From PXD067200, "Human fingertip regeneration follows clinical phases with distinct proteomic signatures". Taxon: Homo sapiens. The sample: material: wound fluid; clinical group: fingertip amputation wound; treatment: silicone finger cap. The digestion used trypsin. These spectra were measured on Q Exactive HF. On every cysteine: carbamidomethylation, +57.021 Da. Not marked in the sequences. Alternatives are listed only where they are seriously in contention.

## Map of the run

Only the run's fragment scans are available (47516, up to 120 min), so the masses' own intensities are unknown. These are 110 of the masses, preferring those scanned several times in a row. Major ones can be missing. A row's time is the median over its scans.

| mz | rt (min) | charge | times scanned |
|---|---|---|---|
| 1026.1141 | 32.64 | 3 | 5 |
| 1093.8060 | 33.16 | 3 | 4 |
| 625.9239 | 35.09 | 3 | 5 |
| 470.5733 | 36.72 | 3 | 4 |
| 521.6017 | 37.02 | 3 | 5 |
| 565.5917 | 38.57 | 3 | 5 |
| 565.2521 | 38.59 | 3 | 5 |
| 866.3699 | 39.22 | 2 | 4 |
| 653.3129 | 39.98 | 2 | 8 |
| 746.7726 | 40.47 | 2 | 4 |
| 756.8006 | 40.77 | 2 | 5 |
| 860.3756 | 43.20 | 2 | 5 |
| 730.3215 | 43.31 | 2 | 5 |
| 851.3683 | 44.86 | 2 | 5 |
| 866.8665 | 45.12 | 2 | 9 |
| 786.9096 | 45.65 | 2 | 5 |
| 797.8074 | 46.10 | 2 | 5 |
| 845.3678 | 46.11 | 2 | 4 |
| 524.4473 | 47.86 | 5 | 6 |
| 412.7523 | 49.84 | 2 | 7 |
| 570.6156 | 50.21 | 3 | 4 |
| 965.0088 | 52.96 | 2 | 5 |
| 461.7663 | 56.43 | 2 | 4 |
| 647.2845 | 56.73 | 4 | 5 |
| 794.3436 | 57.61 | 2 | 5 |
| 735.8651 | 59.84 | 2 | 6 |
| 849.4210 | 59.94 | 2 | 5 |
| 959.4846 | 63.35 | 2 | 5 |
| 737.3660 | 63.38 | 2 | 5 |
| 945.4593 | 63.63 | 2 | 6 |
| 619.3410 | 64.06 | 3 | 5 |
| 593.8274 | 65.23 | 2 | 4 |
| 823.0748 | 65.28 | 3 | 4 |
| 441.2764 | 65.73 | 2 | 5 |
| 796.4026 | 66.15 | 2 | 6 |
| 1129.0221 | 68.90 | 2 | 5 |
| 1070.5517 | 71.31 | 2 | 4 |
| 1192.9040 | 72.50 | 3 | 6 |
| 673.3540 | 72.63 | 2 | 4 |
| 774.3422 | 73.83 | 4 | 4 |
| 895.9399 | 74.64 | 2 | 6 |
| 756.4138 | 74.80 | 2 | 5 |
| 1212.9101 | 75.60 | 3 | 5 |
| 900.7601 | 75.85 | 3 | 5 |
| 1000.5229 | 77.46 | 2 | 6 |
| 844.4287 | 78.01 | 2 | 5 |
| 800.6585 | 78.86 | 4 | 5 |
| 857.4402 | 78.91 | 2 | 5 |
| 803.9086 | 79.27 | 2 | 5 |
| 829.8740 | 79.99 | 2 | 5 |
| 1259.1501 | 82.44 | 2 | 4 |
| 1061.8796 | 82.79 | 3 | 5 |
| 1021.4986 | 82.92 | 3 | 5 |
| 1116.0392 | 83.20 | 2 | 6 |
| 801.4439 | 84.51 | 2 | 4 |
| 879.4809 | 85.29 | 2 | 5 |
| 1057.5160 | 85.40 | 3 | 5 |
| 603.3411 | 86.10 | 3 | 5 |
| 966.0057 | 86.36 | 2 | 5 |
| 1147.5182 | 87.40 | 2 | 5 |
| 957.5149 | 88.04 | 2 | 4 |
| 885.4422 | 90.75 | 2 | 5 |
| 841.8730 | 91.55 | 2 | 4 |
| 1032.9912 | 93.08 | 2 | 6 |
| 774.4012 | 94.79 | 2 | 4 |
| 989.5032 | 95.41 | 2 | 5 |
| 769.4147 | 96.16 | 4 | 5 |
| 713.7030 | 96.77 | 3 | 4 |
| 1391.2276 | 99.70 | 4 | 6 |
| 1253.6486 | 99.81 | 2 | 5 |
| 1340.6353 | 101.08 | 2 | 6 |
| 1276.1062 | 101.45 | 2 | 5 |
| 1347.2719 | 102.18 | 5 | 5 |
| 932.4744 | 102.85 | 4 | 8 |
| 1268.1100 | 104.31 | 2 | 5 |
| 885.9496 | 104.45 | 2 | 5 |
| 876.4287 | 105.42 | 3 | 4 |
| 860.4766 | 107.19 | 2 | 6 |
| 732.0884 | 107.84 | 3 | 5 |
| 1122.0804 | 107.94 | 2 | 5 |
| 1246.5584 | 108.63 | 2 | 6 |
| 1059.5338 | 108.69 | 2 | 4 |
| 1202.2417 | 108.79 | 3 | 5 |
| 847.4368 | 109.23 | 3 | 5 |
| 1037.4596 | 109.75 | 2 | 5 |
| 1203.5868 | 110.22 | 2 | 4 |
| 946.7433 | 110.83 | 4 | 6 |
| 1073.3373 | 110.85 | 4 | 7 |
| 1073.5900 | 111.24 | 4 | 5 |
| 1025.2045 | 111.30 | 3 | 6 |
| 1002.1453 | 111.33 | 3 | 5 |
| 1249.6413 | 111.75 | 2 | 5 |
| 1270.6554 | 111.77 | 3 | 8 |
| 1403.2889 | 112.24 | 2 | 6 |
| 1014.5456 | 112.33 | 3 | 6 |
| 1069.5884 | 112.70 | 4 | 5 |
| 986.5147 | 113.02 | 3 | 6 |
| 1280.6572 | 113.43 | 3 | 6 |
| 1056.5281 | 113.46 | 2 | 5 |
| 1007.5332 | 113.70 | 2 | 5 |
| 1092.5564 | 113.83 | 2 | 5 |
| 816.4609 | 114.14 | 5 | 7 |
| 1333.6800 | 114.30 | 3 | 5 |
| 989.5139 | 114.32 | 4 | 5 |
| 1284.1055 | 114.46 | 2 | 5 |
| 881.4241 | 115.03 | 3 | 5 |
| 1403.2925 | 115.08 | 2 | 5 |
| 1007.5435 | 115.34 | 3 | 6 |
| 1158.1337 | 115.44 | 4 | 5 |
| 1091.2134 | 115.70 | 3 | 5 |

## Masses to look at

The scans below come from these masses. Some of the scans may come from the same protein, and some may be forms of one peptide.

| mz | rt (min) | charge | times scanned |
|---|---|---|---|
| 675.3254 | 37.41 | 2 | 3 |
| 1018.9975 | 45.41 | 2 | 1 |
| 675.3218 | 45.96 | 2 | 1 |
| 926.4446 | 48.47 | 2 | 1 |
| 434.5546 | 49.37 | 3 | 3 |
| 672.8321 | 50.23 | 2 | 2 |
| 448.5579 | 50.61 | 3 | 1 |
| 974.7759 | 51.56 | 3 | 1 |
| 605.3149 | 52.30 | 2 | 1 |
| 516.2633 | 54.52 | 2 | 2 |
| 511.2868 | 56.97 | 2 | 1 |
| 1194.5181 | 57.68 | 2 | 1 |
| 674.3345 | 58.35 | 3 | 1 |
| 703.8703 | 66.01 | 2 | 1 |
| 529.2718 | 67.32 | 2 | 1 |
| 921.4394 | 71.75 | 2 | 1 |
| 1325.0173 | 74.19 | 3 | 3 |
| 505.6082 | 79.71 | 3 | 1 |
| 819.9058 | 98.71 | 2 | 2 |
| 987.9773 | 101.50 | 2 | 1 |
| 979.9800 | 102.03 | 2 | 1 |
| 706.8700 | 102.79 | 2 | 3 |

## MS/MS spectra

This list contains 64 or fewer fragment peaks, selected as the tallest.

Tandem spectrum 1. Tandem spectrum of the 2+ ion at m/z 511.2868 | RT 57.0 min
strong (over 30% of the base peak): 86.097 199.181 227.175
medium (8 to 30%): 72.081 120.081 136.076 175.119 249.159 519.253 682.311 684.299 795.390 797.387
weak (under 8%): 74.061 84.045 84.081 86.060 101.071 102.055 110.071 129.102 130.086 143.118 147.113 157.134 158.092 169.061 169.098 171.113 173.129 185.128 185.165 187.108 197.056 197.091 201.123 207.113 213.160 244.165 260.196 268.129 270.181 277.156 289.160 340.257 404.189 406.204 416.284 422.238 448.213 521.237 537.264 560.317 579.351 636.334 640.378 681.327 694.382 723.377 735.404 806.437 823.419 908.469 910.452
Putative peptide: LLISFASDR (confident, 98%)
From: ATP-binding cassette sub-family C member 2 (ABCC2, Q92887)
Matched peaks: 86.10: imm L/I, 199.18: a2, 227.18: b2, 682.31: y6, 795.39: y7, 175.12: y1, 120.08: imm F, 173.13: int IS-CO, 448.21: y4, 201.12: int IS, 340.26: b3, 908.47: y8, 158.09: y1-NH3

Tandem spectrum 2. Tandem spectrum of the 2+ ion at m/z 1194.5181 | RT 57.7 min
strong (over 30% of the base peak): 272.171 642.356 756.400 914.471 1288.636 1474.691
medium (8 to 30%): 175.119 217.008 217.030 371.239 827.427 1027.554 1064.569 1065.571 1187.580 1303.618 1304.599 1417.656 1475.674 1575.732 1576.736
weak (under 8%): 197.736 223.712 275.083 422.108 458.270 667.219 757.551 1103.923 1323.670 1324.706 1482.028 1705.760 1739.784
Putative peptide: VYCNM[Oxidation]ETGETCISANPSSVPR (confident, 99%)
From: Collagen alpha-2(V) chain (COL5A2, P05997)
Matched peaks: 642.36: y6, 272.17: y2, 914.47: y9, 756.40: y7, 1474.69: y14, 1288.64: y12, 1576.74: y15 isotope, 1187.58: y11, 1575.73: y15, 827.43: y8, 1027.55: y10, 175.12: y1, 371.24: y3, 1417.66: y13, 667.22: b5-NH3, 458.27: y4, 275.08: int CN

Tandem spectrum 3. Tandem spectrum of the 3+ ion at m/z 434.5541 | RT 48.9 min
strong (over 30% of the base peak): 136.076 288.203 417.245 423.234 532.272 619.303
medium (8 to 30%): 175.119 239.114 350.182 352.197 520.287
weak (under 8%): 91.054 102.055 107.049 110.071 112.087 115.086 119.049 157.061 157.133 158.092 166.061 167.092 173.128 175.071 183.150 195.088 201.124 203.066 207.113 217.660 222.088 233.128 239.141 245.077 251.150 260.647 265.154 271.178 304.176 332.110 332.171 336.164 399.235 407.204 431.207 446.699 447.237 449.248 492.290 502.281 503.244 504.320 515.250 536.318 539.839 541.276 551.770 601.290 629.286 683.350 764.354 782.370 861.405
Putative peptide: THLAPYSDELR (confident, 99%)
From: Apolipoprotein A-I (APOA1, P02647)
Matched peaks: 136.08: imm Y, 423.23: b4, 619.30: y5, 288.20: y2, 532.27: y4, 417.25: y3, 239.11: b2, 352.20: b3, 175.12: y1, 520.29: b5, 782.37: y6, 203.07: int SD, 399.24: y3-H2O, 601.29: y5-H2O, 764.35: y6-H2O, 683.35: b6, 110.07: imm H, 271.18: y2-NH3, 492.29: a5, 502.28: b5-H2O, 332.11: int SDE, 158.09: y1-NH3, 251.15: int HL, 245.08: int DE, 431.21: y7-H2O²⁺, 861.41: y7-H2O, 515.25: y4-NH3, 175.07: int SD-CO, 112.09: imm R-NH3, 102.06: imm E, 260.65: b5²⁺

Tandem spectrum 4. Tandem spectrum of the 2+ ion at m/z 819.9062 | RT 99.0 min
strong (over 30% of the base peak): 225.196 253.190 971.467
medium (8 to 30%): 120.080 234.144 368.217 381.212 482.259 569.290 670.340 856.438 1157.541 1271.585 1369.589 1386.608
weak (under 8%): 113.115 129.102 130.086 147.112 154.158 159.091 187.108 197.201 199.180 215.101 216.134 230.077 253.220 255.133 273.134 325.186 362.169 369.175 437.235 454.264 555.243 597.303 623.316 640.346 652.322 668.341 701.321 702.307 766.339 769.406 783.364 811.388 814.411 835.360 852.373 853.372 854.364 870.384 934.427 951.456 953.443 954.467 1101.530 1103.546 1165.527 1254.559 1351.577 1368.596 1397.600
Putative peptide: [Delta:H(2)C(2)]-LLDNWDSVTSTFSK (tentative, 40%) or another sequence or form (tentative, 60%)
From: Apolipoprotein A-I (APOA1, P02647), if the peptide is right
Matched peaks: 225.20: a2, 971.47: y9, 253.19: b2, 1386.61: y12, 482.26: b4, 368.22: b3, 670.34: y6, 856.44: y8, 569.29: y5, 234.14: y2, 1157.54: b10, 381.21: y3, 1271.59: y11, 120.08: imm F, 1369.59: y12-NH3, 668.34: b5, 769.41: y7, 147.11: y1, 129.10: y1-H2O, 811.39: p-NH3²⁺, 454.26: a4, 159.09: imm W, 766.34: b6-NH3, 783.36: b6, 640.35: a5, 853.37: b7-NH3, 216.13: y2-H2O, 130.09: y1-NH3, 187.11: int SV, 1254.56: y11-NH3, 230.08: int DN, 1368.60: y12-H2O, 951.46: b8-H2O, 652.32: y6-H2O

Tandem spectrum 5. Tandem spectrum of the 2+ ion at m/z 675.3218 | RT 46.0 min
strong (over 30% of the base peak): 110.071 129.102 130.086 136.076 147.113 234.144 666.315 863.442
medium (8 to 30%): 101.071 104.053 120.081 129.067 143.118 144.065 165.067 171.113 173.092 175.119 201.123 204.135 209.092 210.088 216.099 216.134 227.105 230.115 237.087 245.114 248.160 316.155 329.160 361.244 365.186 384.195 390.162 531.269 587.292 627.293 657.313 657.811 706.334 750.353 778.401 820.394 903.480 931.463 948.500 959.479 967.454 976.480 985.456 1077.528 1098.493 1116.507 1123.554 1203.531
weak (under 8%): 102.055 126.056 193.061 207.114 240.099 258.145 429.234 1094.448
Putative peptide: [Acetyl]-ETEGLRQEMSK (tentative, 60%) or another sequence or form (tentative, 40%)
From: Apolipoprotein A-I (APOA1, P02647), if the peptide is right
Matched peaks: 129.10: y1-H2O, 147.11: y1, 666.32: p-H2O²⁺, 234.14: y2, 130.09: y1-NH3, 1116.51: b9, 365.19: y3, 101.07: imm Q, 216.13: y2-H2O, 985.46: b8, 948.50: y8, 1203.53: b10, 144.07: a1, 1077.53: y9, 245.11: a2, 931.46: y8-NH3, 778.40: y6, 1098.49: b9-H2O, 967.45: b8-H2O, 104.05: imm M, 102.06: imm E

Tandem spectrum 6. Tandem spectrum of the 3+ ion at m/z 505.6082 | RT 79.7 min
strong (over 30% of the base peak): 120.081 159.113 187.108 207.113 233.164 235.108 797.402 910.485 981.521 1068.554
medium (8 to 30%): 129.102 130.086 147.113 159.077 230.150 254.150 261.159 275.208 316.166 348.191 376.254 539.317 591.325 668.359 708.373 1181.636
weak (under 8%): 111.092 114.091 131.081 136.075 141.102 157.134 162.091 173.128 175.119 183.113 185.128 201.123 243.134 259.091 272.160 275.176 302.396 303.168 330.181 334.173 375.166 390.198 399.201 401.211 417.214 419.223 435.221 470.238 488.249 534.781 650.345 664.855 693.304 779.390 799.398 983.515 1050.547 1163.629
Putative peptide: VSFLSALEEYTKK (confident, 99%)
From: Apolipoprotein A-I (APOA1, P02647)
Matched peaks: 120.08: imm F, 1068.55: y9, 207.11: int SF-CO, 235.11: int SF, 159.11: a2, 797.40: y6, 910.49: y7, 187.11: b2, 981.52: y8, 129.10: y1-H2O, 668.36: y5, 261.16: y4-H2O²⁺, 1181.64: y10, 348.19: int SFL, 147.11: y1, 539.32: y4, 376.25: y3, 230.15: int TK, 275.21: y2, 254.15: int LSA-H2O, 708.37: y12²⁺, 591.33: y10²⁺, 316.17: b3-H2O, 130.09: y1-NH3, 159.08: int SA, 131.08: int SA-CO, 201.12: int LS, 534.78: y9²⁺, 779.39: y6-H2O, 330.18: int SFL-H2O, 272.16: int LSA, 1050.55: y9-H2O, 136.08: imm Y, 183.11: int LS-H2O, 173.13: int LS-CO, 435.22: int SFLS, 664.86: y11²⁺, 650.35: y5-H2O, 243.13: int LE, 334.17: b3, 157.13: int AL-CO, 1163.63: y10-H2O, 259.09: int EE, 185.13: int AL, 399.20: y6²⁺, 390.20: y6-H2O²⁺

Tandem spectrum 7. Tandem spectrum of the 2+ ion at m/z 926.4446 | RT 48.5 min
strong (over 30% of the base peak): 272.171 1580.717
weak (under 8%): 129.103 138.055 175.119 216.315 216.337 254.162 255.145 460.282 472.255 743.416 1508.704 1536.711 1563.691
Putative peptide: ERSSSASSPEM[Oxidation]KDGLPR with an M+2 precursor (tentative, 55%) or FSTVAGESGSADTVRDPR (doubtful, 15%) or another sequence or form (doubtful, 30%)
More than one sequence is compatible with the scan.
From: Serine/arginine repetitive matrix protein 2 (SRRM2, Q9UQ35), if the peptide is right
Matched peaks, assuming the first: 272.17: y2, 175.12: y1, 255.15: y2-NH3, 254.16: y2-H2O

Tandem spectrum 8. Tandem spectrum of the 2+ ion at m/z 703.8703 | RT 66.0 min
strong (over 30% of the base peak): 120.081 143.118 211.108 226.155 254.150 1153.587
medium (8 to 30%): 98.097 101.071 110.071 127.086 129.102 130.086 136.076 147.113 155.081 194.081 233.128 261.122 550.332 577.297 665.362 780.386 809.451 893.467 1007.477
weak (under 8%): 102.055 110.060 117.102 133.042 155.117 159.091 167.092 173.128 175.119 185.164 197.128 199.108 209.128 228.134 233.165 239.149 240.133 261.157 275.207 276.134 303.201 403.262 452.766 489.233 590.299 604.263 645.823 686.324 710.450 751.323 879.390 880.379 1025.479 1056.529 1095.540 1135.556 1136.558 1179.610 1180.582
Putative peptide: [Delta:H(2)C(2)]-VQPYLDDFQKK (leaning, 80%) or another sequence or form (doubtful, 20%)
From: Apolipoprotein A-I (APOA1, P02647), if the peptide is right
Matched peaks: 1153.59: y9, 254.15: b2, 226.16: a2, 120.08: imm F, 129.10: y1-H2O, 147.11: y1, 98.10: a1, 136.08: imm Y, 893.47: y7, 233.13: int PY-CO, 261.12: int PY, 577.30: y9²⁺, 550.33: y4, 130.09: y1-NH3, 780.39: y6, 665.36: y5, 101.07: imm Q, 1056.53: y8, 275.21: y2, 489.23: int PYLD, 604.26: int PYLDD, 1136.56: y9-NH3, 276.13: int FQ, 751.32: int PYLDDF, 403.26: y3

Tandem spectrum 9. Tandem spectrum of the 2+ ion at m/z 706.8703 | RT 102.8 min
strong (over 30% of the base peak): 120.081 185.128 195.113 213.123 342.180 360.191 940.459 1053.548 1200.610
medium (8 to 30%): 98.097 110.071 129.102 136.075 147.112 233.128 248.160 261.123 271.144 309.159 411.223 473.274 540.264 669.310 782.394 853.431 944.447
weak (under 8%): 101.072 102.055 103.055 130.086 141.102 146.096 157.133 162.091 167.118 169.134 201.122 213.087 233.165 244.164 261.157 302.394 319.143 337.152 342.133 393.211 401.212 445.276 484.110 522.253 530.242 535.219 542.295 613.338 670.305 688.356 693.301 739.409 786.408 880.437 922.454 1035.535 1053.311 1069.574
Putative peptide: [Delta:H(2)C(2)]-VSFLSALEEYTK (fairly confident, 90%)
From: Apolipoprotein A-I (APOA1, P02647)
Matched peaks: 195.11: b2-H2O, 185.13: a2, 213.12: b2, 342.18: b3-H2O, 940.46: y8, 120.08: imm F, 360.19: b3, 1053.55: y9, 1200.61: y10, 853.43: y7, 411.22: y3, 782.39: y6, 669.31: y5, 129.10: y1-H2O, 136.08: imm Y, 98.10: a1, 473.27: b4, 248.16: y2, 540.26: y4, 147.11: y1, 130.09: y1-NH3, 445.28: a4, 542.30: b5-H2O, 522.25: y4-H2O, 102.06: imm E, 1035.54: y9-H2O, 922.45: y8-H2O, 613.34: b6-H2O, 393.21: y3-H2O, 201.12: int LS

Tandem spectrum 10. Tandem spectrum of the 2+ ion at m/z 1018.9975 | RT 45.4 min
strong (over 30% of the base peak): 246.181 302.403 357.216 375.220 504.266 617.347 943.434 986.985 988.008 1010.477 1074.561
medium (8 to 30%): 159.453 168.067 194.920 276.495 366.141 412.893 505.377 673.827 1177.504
Putative peptide: ETEGLRQEM[Oxidation]SKDLEEVK (fairly confident, 90%)
From: Apolipoprotein A-I (APOA1, P02647)
Matched peaks: 986.99: p-CH4SO²⁺, 617.35: y5, 1010.48: p-NH3²⁺, 943.43: b8, 246.18: y2, 357.22: y3-H2O, 504.27: y4, 375.22: y3, 1177.50: b10

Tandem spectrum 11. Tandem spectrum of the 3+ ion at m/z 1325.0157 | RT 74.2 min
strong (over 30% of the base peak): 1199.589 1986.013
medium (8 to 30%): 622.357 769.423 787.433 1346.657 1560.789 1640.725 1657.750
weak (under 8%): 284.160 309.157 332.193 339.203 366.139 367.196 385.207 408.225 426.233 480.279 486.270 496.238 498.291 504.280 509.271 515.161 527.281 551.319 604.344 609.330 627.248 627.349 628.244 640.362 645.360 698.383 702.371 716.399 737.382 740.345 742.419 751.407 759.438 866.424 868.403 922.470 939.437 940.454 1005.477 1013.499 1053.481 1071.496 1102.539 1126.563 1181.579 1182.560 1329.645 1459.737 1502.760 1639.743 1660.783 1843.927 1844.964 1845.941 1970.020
Putative peptide: FLAGLSTDGFWDIQTFKVIEEAVYFHQHSILACK with an M+2 precursor (doubtful, 25%) or SGRYHFVPGTTAVLTQTVKPLTLELVEETVQAMEVE (doubtful, 25%) or another sequence or form (tentative, 50%)
More than one sequence is compatible with the scan.
From: Lymphocyte antigen 75 (LY75, O60449), if the peptide is right
Matched peaks, assuming the first: 1199.59: b21²⁺, 604.34: y5, 1502.76: y12, 1013.50: y17-H2O²⁺, 332.19: b3, 1126.56: b20-NH3²⁺

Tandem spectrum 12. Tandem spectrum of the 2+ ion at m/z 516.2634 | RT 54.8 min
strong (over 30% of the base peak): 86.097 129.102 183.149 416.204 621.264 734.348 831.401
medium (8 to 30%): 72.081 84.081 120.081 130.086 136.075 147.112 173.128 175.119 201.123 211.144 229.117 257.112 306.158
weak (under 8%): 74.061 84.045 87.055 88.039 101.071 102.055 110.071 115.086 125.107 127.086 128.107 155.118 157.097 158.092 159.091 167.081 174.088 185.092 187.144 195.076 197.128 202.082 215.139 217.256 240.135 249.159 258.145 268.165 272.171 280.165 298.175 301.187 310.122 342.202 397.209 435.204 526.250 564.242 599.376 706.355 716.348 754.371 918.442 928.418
Putative peptide: LSPLGEEMR (confident, 99%)
From: Apolipoprotein A-I (APOA1, P02647)
Matched peaks: 621.26: y5, 86.10: imm L/I, 183.15: int PL-CO, 734.35: y6, 416.20: y7²⁺, 831.40: y7, 173.13: a2, 211.14: int PL, 201.12: b2, 306.16: y2, 175.12: y1, 435.20: y3, 102.06: imm E, 84.05: imm E-H2O, 564.24: y4, 280.17: b3-H2O, 185.09: int SP, 298.18: b3, 157.10: int SP-CO, 268.17: int PLG, 526.25: int PLGEE, 167.08: int SP-H2O, 158.09: y1-NH3, 397.21: int PLGE

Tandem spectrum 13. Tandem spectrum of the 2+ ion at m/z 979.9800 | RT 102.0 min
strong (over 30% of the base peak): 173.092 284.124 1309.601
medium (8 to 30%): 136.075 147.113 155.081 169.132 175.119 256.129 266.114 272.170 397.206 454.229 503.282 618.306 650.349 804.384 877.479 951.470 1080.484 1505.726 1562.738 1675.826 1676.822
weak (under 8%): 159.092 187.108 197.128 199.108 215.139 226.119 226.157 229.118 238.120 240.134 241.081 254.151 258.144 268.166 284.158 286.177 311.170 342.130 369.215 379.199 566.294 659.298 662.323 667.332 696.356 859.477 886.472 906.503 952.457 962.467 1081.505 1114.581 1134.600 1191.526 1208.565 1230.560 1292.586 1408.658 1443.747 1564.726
Putative peptide: [Delta:H(2)C(2)]-EQLGPVTQEFWDNLEK (fairly confident, 85%) or another sequence or form (doubtful, 15%)
From: Apolipoprotein A-I (APOA1, P02647)
Matched peaks: 284.12: b2, 1309.60: y10, 397.21: b3, 1505.73: y12, 1562.74: y13, 256.13: a2, 155.08: int GP, 951.47: y7, 169.13: int PV-CO, 454.23: b4, 804.38: y6, 1676.82: y14 isotope, 147.11: y1, 618.31: y5, 266.11: b2-H2O, 1675.83: y14, 503.28: y4, 650.35: b6, 1080.48: y8, 159.09: imm W, 197.13: int PV, 369.22: a3, 258.14: y2-H2O, 268.17: int LGP, 379.20: b3-H2O, 1208.57: y9, 1408.66: y11, 254.15: int GPV, 1191.53: y9-NH3, 1292.59: y10-NH3

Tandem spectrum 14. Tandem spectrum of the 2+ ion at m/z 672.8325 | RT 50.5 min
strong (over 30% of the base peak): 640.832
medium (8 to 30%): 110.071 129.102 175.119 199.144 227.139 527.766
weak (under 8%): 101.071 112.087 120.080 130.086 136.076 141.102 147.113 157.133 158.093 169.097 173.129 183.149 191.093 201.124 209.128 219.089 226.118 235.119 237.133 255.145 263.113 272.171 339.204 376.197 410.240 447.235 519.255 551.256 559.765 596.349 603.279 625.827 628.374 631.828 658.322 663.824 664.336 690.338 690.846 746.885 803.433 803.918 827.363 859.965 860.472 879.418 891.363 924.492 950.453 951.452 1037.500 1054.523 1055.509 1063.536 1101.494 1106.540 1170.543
Putative peptide: [Delta:H(2)C(2)]-LSPLGEEM[Oxidation]RDR (tentative, 40%) or another sequence or form (tentative, 60%)
From: Apolipoprotein A-I (APOA1, P02647), if the peptide is right
Matched peaks: 640.83: p-CH4SO²⁺, 175.12: y1, 199.14: a2, 227.14: b2, 527.77: y9-CH4SO²⁺, 663.82: p-H2O²⁺, 551.26: y9-NH3²⁺, 559.77: y9²⁺, 1106.54: b10-CH4SO, 1170.54: b10, 519.26: b9-H2O²⁺, 1101.49: y9-NH3, 891.36: y7-NH3, 1037.50: b9-H2O, 209.13: b2-H2O, 112.09: imm R-NH3, 603.28: y10²⁺, 1055.51: b9, 658.32: y5-CH4SO, 158.09: y1-NH3, 1054.52: y9-CH4SO

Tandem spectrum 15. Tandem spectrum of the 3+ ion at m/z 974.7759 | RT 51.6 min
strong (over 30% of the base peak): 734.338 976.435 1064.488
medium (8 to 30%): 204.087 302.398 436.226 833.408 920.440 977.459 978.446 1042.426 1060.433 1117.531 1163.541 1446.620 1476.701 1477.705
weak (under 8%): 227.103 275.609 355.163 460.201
Putative peptide: EDKSPSEESAPTTSPESVSGSVPSSGSSGR (fairly confident, 90%)
From: UV excision repair protein RAD23 homolog A (RAD23A, P54725)
Matched peaks: 734.34: y8, 1064.49: y12, 977.46: y11, 1060.43: b10, 1446.62: b14, 920.44: y10, 833.41: y9, 1042.43: b10-H2O, 1477.71: y16 isotope, 1476.70: y16, 355.16: b3-H2O, 227.10: int PE, 460.20: b4

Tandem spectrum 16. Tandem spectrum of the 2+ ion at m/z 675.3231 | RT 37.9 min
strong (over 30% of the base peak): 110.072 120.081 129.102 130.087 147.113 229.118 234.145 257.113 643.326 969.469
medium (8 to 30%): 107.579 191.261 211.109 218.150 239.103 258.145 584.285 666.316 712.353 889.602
Putative peptide: [Delta:H(2)C(2)]-ETEGLRQEM[Oxidation]SK (fairly confident, 85%) or another sequence or form (doubtful, 15%)
From: Apolipoprotein A-I (APOA1, P02647)
Matched peaks: 129.10: y1-H2O, 643.33: p-CH4SO²⁺, 147.11: y1, 130.09: y1-NH3, 234.15: y2, 229.12: a2, 969.47: b8, 257.11: b2, 239.10: b2-H2O, 666.32: p-H2O²⁺

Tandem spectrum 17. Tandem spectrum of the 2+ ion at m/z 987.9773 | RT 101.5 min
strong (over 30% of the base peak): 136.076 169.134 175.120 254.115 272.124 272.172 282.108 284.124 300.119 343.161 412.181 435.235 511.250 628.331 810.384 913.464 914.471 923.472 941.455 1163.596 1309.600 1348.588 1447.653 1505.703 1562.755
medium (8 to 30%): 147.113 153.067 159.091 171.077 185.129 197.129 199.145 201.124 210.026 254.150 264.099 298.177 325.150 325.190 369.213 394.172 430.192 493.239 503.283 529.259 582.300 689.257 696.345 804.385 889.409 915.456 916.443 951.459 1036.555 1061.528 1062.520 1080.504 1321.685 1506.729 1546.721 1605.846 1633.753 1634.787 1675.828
Relative to scan 13, the neutral mass is about 15.99 Da heavier. Shared peaks include that scan's y4, y6, y7, y8, y10, y12, y13 and y14. Moved by the same mass: scan 13's b2 to 300.12.
Putative peptide: [Acetyl]-EQLGPVTQEFWDNLEK (fairly confident, 85%) or another sequence or form (doubtful, 15%)
From: Apolipoprotein A-I (APOA1, P02647)
Matched peaks: 300.12: b2, 282.11: b2-H2O, 1309.60: y10, 1562.76: y13, 272.12: a2, 1505.70: y12, 343.16: int DNL, 298.18: int PVT, 951.46: y7, 147.11: y1, 1080.50: y8, 254.15: int GPV, 159.09: imm W, 804.39: y6, 1675.83: y14, 503.28: y4

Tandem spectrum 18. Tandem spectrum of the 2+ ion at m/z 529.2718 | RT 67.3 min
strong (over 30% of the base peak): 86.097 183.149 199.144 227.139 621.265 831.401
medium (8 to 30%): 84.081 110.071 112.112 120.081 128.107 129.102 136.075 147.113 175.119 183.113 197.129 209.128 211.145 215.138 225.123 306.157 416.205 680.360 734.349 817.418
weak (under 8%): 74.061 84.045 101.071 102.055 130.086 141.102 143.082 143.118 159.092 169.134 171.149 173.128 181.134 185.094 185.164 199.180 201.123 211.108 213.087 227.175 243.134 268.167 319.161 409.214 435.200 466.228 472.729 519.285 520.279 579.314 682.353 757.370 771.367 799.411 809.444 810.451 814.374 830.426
Relative to scan 12, the neutral mass is about 26.02 Da heavier. Recurring here: that scan's y1, y2, y3, y5, y6, y7 and y7²⁺. Shifted by that mass: scan 12's b2 to 227.14.
Putative peptide: [Delta:H(2)C(2)]-LSPLGEEMR (tentative, 55%) or another sequence or form (tentative, 45%)
From: Apolipoprotein A-I (APOA1, P02647), if the peptide is right
Matched peaks: 199.14: a2, 86.10: imm L/I, 831.40: y7, 621.27: y5, 227.14: b2, 183.15: int PL-CO, 734.35: y6, 175.12: y1, 306.16: y2, 416.21: y7²⁺, 209.13: b2-H2O, 211.15: int PL, 112.11: a1, 84.05: imm E-H2O, 102.06: imm E, 814.37: y7-NH3, 185.09: int SP, 435.20: y3, 268.17: int PLG

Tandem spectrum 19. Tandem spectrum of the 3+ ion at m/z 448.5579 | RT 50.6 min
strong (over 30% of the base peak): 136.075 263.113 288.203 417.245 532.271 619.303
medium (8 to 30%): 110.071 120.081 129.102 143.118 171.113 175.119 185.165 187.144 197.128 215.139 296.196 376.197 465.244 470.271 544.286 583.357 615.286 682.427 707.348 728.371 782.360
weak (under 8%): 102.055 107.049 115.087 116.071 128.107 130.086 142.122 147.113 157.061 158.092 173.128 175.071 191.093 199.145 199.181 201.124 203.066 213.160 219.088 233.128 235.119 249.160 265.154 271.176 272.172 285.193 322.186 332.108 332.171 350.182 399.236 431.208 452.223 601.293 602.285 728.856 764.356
Compared with scan 3, this peptide measures about 42.01 Da heavier. The peaks in common include that scan's y1, y2, y3, y4, y5 and y6. Moved by the same mass: scan 3's b4 to 465.24.
Putative peptide: [Acetyl]-THLAPYSDELR (fairly confident, 90%)
From: Apolipoprotein A-I (APOA1, P02647)
Matched peaks: 136.08: imm Y, 619.30: y5, 532.27: y4, 417.25: y3, 288.20: y2, 263.11: b2-H2O, 175.12: y1, 376.20: b3-H2O, 544.29: b5-H2O, 782.36: y6, 110.07: imm H, 465.24: b4, 707.35: b6-H2O, 601.29: y5-H2O, 399.24: y3-H2O, 158.09: y1-NH3, 764.36: y6-H2O, 233.13: b4²⁺, 431.21: y7-H2O²⁺, 203.07: int SD, 102.06: imm E, 322.19: int HLA, 175.07: int SD-CO, 271.18: y2-NH3, 332.11: int SDE, 116.07: a1

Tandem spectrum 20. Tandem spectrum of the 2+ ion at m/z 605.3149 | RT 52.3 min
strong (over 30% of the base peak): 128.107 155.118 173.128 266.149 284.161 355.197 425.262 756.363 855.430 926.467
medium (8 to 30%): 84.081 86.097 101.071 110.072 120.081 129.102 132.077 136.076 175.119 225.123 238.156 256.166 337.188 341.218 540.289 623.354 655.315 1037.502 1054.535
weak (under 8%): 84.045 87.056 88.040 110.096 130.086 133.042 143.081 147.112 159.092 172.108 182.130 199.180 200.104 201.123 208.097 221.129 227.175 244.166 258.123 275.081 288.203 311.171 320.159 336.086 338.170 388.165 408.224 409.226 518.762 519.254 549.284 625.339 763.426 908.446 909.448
Putative peptide: [Acetyl]-LQAVTDDHIR (leaning, 80%) or another sequence or form (doubtful, 20%)
From: Flavin reductase (NADPH) (BLVRB, P30043), if the peptide is right
Matched peaks: 926.47: y8, 128.11: a1, 756.36: y6, 284.16: b2, 855.43: y7, 173.13: int VT-CO, 355.20: b3, 425.26: y3, 266.15: b2-H2O, 86.10: imm L/I, 540.29: y4, 175.12: y1, 655.32: y5, 337.19: b3-H2O, 1037.50: y9-NH3, 256.17: a2, 101.07: imm Q, 110.07: imm H, 1054.54: y9, 84.05: imm Q-NH3, 519.25: y9-NH3²⁺, 338.17: b3-NH3, 518.76: y9-H2O²⁺, 909.45: y8-NH3, 288.20: y2, 201.12: int VT, 200.10: int QA, 172.11: int QA-CO, 88.04: imm D

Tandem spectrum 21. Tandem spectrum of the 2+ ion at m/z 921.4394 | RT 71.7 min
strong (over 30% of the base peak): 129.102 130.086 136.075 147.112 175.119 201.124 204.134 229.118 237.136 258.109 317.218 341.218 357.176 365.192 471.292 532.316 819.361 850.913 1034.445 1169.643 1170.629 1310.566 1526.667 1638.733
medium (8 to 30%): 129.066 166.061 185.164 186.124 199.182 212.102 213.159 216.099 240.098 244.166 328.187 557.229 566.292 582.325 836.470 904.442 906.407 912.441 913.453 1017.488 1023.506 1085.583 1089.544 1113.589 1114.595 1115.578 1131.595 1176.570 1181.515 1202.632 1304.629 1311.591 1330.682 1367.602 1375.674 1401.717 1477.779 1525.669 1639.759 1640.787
Putative peptide: [Delta:H(2)C(2)]-DSGRDYVSQFEGSALGK (leaning, 70%) or another sequence or form (doubtful, 30%)
From: Apolipoprotein A-I (APOA1, P02647), if the peptide is right
Matched peaks: 129.10: y1-H2O, 204.13: y2, 136.08: imm Y, 819.36: b7, 147.11: y1, 317.22: y3, 1034.45: b9, 532.32: y6, 130.09: y1-NH3, 1310.57: b11, 1638.73: b15, 850.91: y16²⁺, 1526.67: b14 isotope, 258.11: a3, 1181.52: b10, 1023.51: y10, 1525.67: b14, 557.23: b5, 1367.60: b12, 186.12: y2-H2O, 906.41: b8, 216.10: int GSA, 912.44: p-H2O²⁺

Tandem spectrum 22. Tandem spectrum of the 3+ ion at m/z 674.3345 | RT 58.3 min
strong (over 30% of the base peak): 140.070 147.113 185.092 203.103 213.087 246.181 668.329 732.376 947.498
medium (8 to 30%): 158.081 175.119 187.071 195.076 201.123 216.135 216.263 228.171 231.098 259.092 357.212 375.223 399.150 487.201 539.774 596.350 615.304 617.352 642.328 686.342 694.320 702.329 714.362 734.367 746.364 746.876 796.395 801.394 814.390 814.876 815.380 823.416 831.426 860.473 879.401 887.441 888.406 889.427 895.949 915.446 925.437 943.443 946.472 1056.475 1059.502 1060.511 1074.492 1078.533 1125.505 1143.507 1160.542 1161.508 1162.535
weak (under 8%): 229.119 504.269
Compared with scan 10, this peptide measures about 16.00 Da lighter. Shared peaks include scan 10's b8, y2, y3, y4 and y5. Shifted by that mass: that scan's b10 to 1161.51.
Putative peptide: ETEGLRQEMSKDLEEVK (confident, 99%)
From: Apolipoprotein A-I (APOA1, P02647)
Matched peaks: 246.18: y2, 147.11: y1, 668.33: y11²⁺, 732.38: y6, 947.50: y8, 213.09: b2-H2O, 203.10: a2, 925.44: b8-H2O, 943.44: b8, 895.95: y15²⁺, 1056.48: b9-H2O, 831.43: y14²⁺, 617.35: y5, 1143.51: b10-H2O, 1074.49: b9, 1161.51: b10, 231.10: b2, 860.47: y7, 796.40: b7-H2O, 201.12: int DL-CO, 946.47: y16²⁺, 888.41: b15²⁺, 216.14: int SK, 815.38: b14-NH3²⁺, 399.15: b4-H2O, 357.21: y3-H2O, 887.44: y15-NH3²⁺, 228.17: y2-H2O, 814.39: b7, 1078.53: y9, 915.45: a8, 686.34: b6, 375.22: y3, 539.77: y9²⁺, 746.36: y12²⁺, 879.40: b15-H2O²⁺, 714.36: y6-H2O, 694.32: b12-NH3²⁺, 187.07: int EG, 814.88: b14-H2O²⁺, 259.09: int EE, 487.20: int DLEE, 504.27: y4, 229.12: int DL

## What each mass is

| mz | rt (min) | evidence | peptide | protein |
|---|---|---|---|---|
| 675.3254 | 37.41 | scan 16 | [Delta:H(2)C(2)]-ETEGLRQEM[Oxidation]SK | APOA1 |
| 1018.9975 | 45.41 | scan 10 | ETEGLRQEM[Oxidation]SKDLEEVK | APOA1 |
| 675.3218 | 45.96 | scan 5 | [Acetyl]-ETEGLRQEMSK (uncertain) | APOA1, if the peptide is right |
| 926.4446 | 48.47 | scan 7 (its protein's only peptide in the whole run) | ERSSSASSPEM[Oxidation]KDGLPR with an M+2 precursor (uncertain) | SRRM2, if the peptide is right (rests on one peptide) |
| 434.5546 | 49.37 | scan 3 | THLAPYSDELR | APOA1 |
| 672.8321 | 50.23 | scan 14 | [Delta:H(2)C(2)]-LSPLGEEM[Oxidation]RDR (only a guess) | APOA1, if the peptide is right |
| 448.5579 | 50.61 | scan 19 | [Acetyl]-THLAPYSDELR | APOA1 |
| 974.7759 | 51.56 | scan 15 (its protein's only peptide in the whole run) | EDKSPSEESAPTTSPESVSGSVPSSGSSGR | RAD23A (rests on one peptide) |
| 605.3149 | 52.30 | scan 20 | [Acetyl]-LQAVTDDHIR (uncertain) | BLVRB, if the peptide is right |
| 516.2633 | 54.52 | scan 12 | LSPLGEEMR | APOA1 |
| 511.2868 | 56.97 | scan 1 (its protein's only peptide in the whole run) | LLISFASDR | ABCC2 (rests on one peptide) |
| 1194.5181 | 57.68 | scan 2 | VYCNM[Oxidation]ETGETCISANPSSVPR | COL5A2 |
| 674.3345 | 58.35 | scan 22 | ETEGLRQEMSKDLEEVK | APOA1 |
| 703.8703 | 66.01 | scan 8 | [Delta:H(2)C(2)]-VQPYLDDFQKK (uncertain) | APOA1, if the peptide is right |
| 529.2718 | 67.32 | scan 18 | [Delta:H(2)C(2)]-LSPLGEEMR (uncertain) | APOA1, if the peptide is right |
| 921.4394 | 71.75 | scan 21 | [Delta:H(2)C(2)]-DSGRDYVSQFEGSALGK (uncertain) | APOA1, if the peptide is right |
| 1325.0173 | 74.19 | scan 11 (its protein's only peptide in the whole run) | FLAGLSTDGFWDIQTFKVIEEAVYFHQHSILACK with an M+2 precursor (only a guess) | LY75, if the peptide is right (rests on one peptide) |
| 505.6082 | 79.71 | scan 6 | VSFLSALEEYTKK | APOA1 |
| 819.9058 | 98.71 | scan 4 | [Delta:H(2)C(2)]-LLDNWDSVTSTFSK (only a guess) | APOA1, if the peptide is right |
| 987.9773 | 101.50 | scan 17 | [Acetyl]-EQLGPVTQEFWDNLEK | APOA1 |
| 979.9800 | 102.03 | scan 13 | [Delta:H(2)C(2)]-EQLGPVTQEFWDNLEK | APOA1 |
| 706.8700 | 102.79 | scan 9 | [Delta:H(2)C(2)]-VSFLSALEEYTK | APOA1 |

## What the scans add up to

- Scans 3, 6, 9, 10, 12, 13, 16, 17, 19 and 22: 7 peptides of Apolipoprotein A-I (APOA1, P02647). These scans cover residues 86-118, 165-173, 185-195 and 251-263 of its 267 residues. Scans 4, 5, 8, 14, 18 and 21 may belong here too.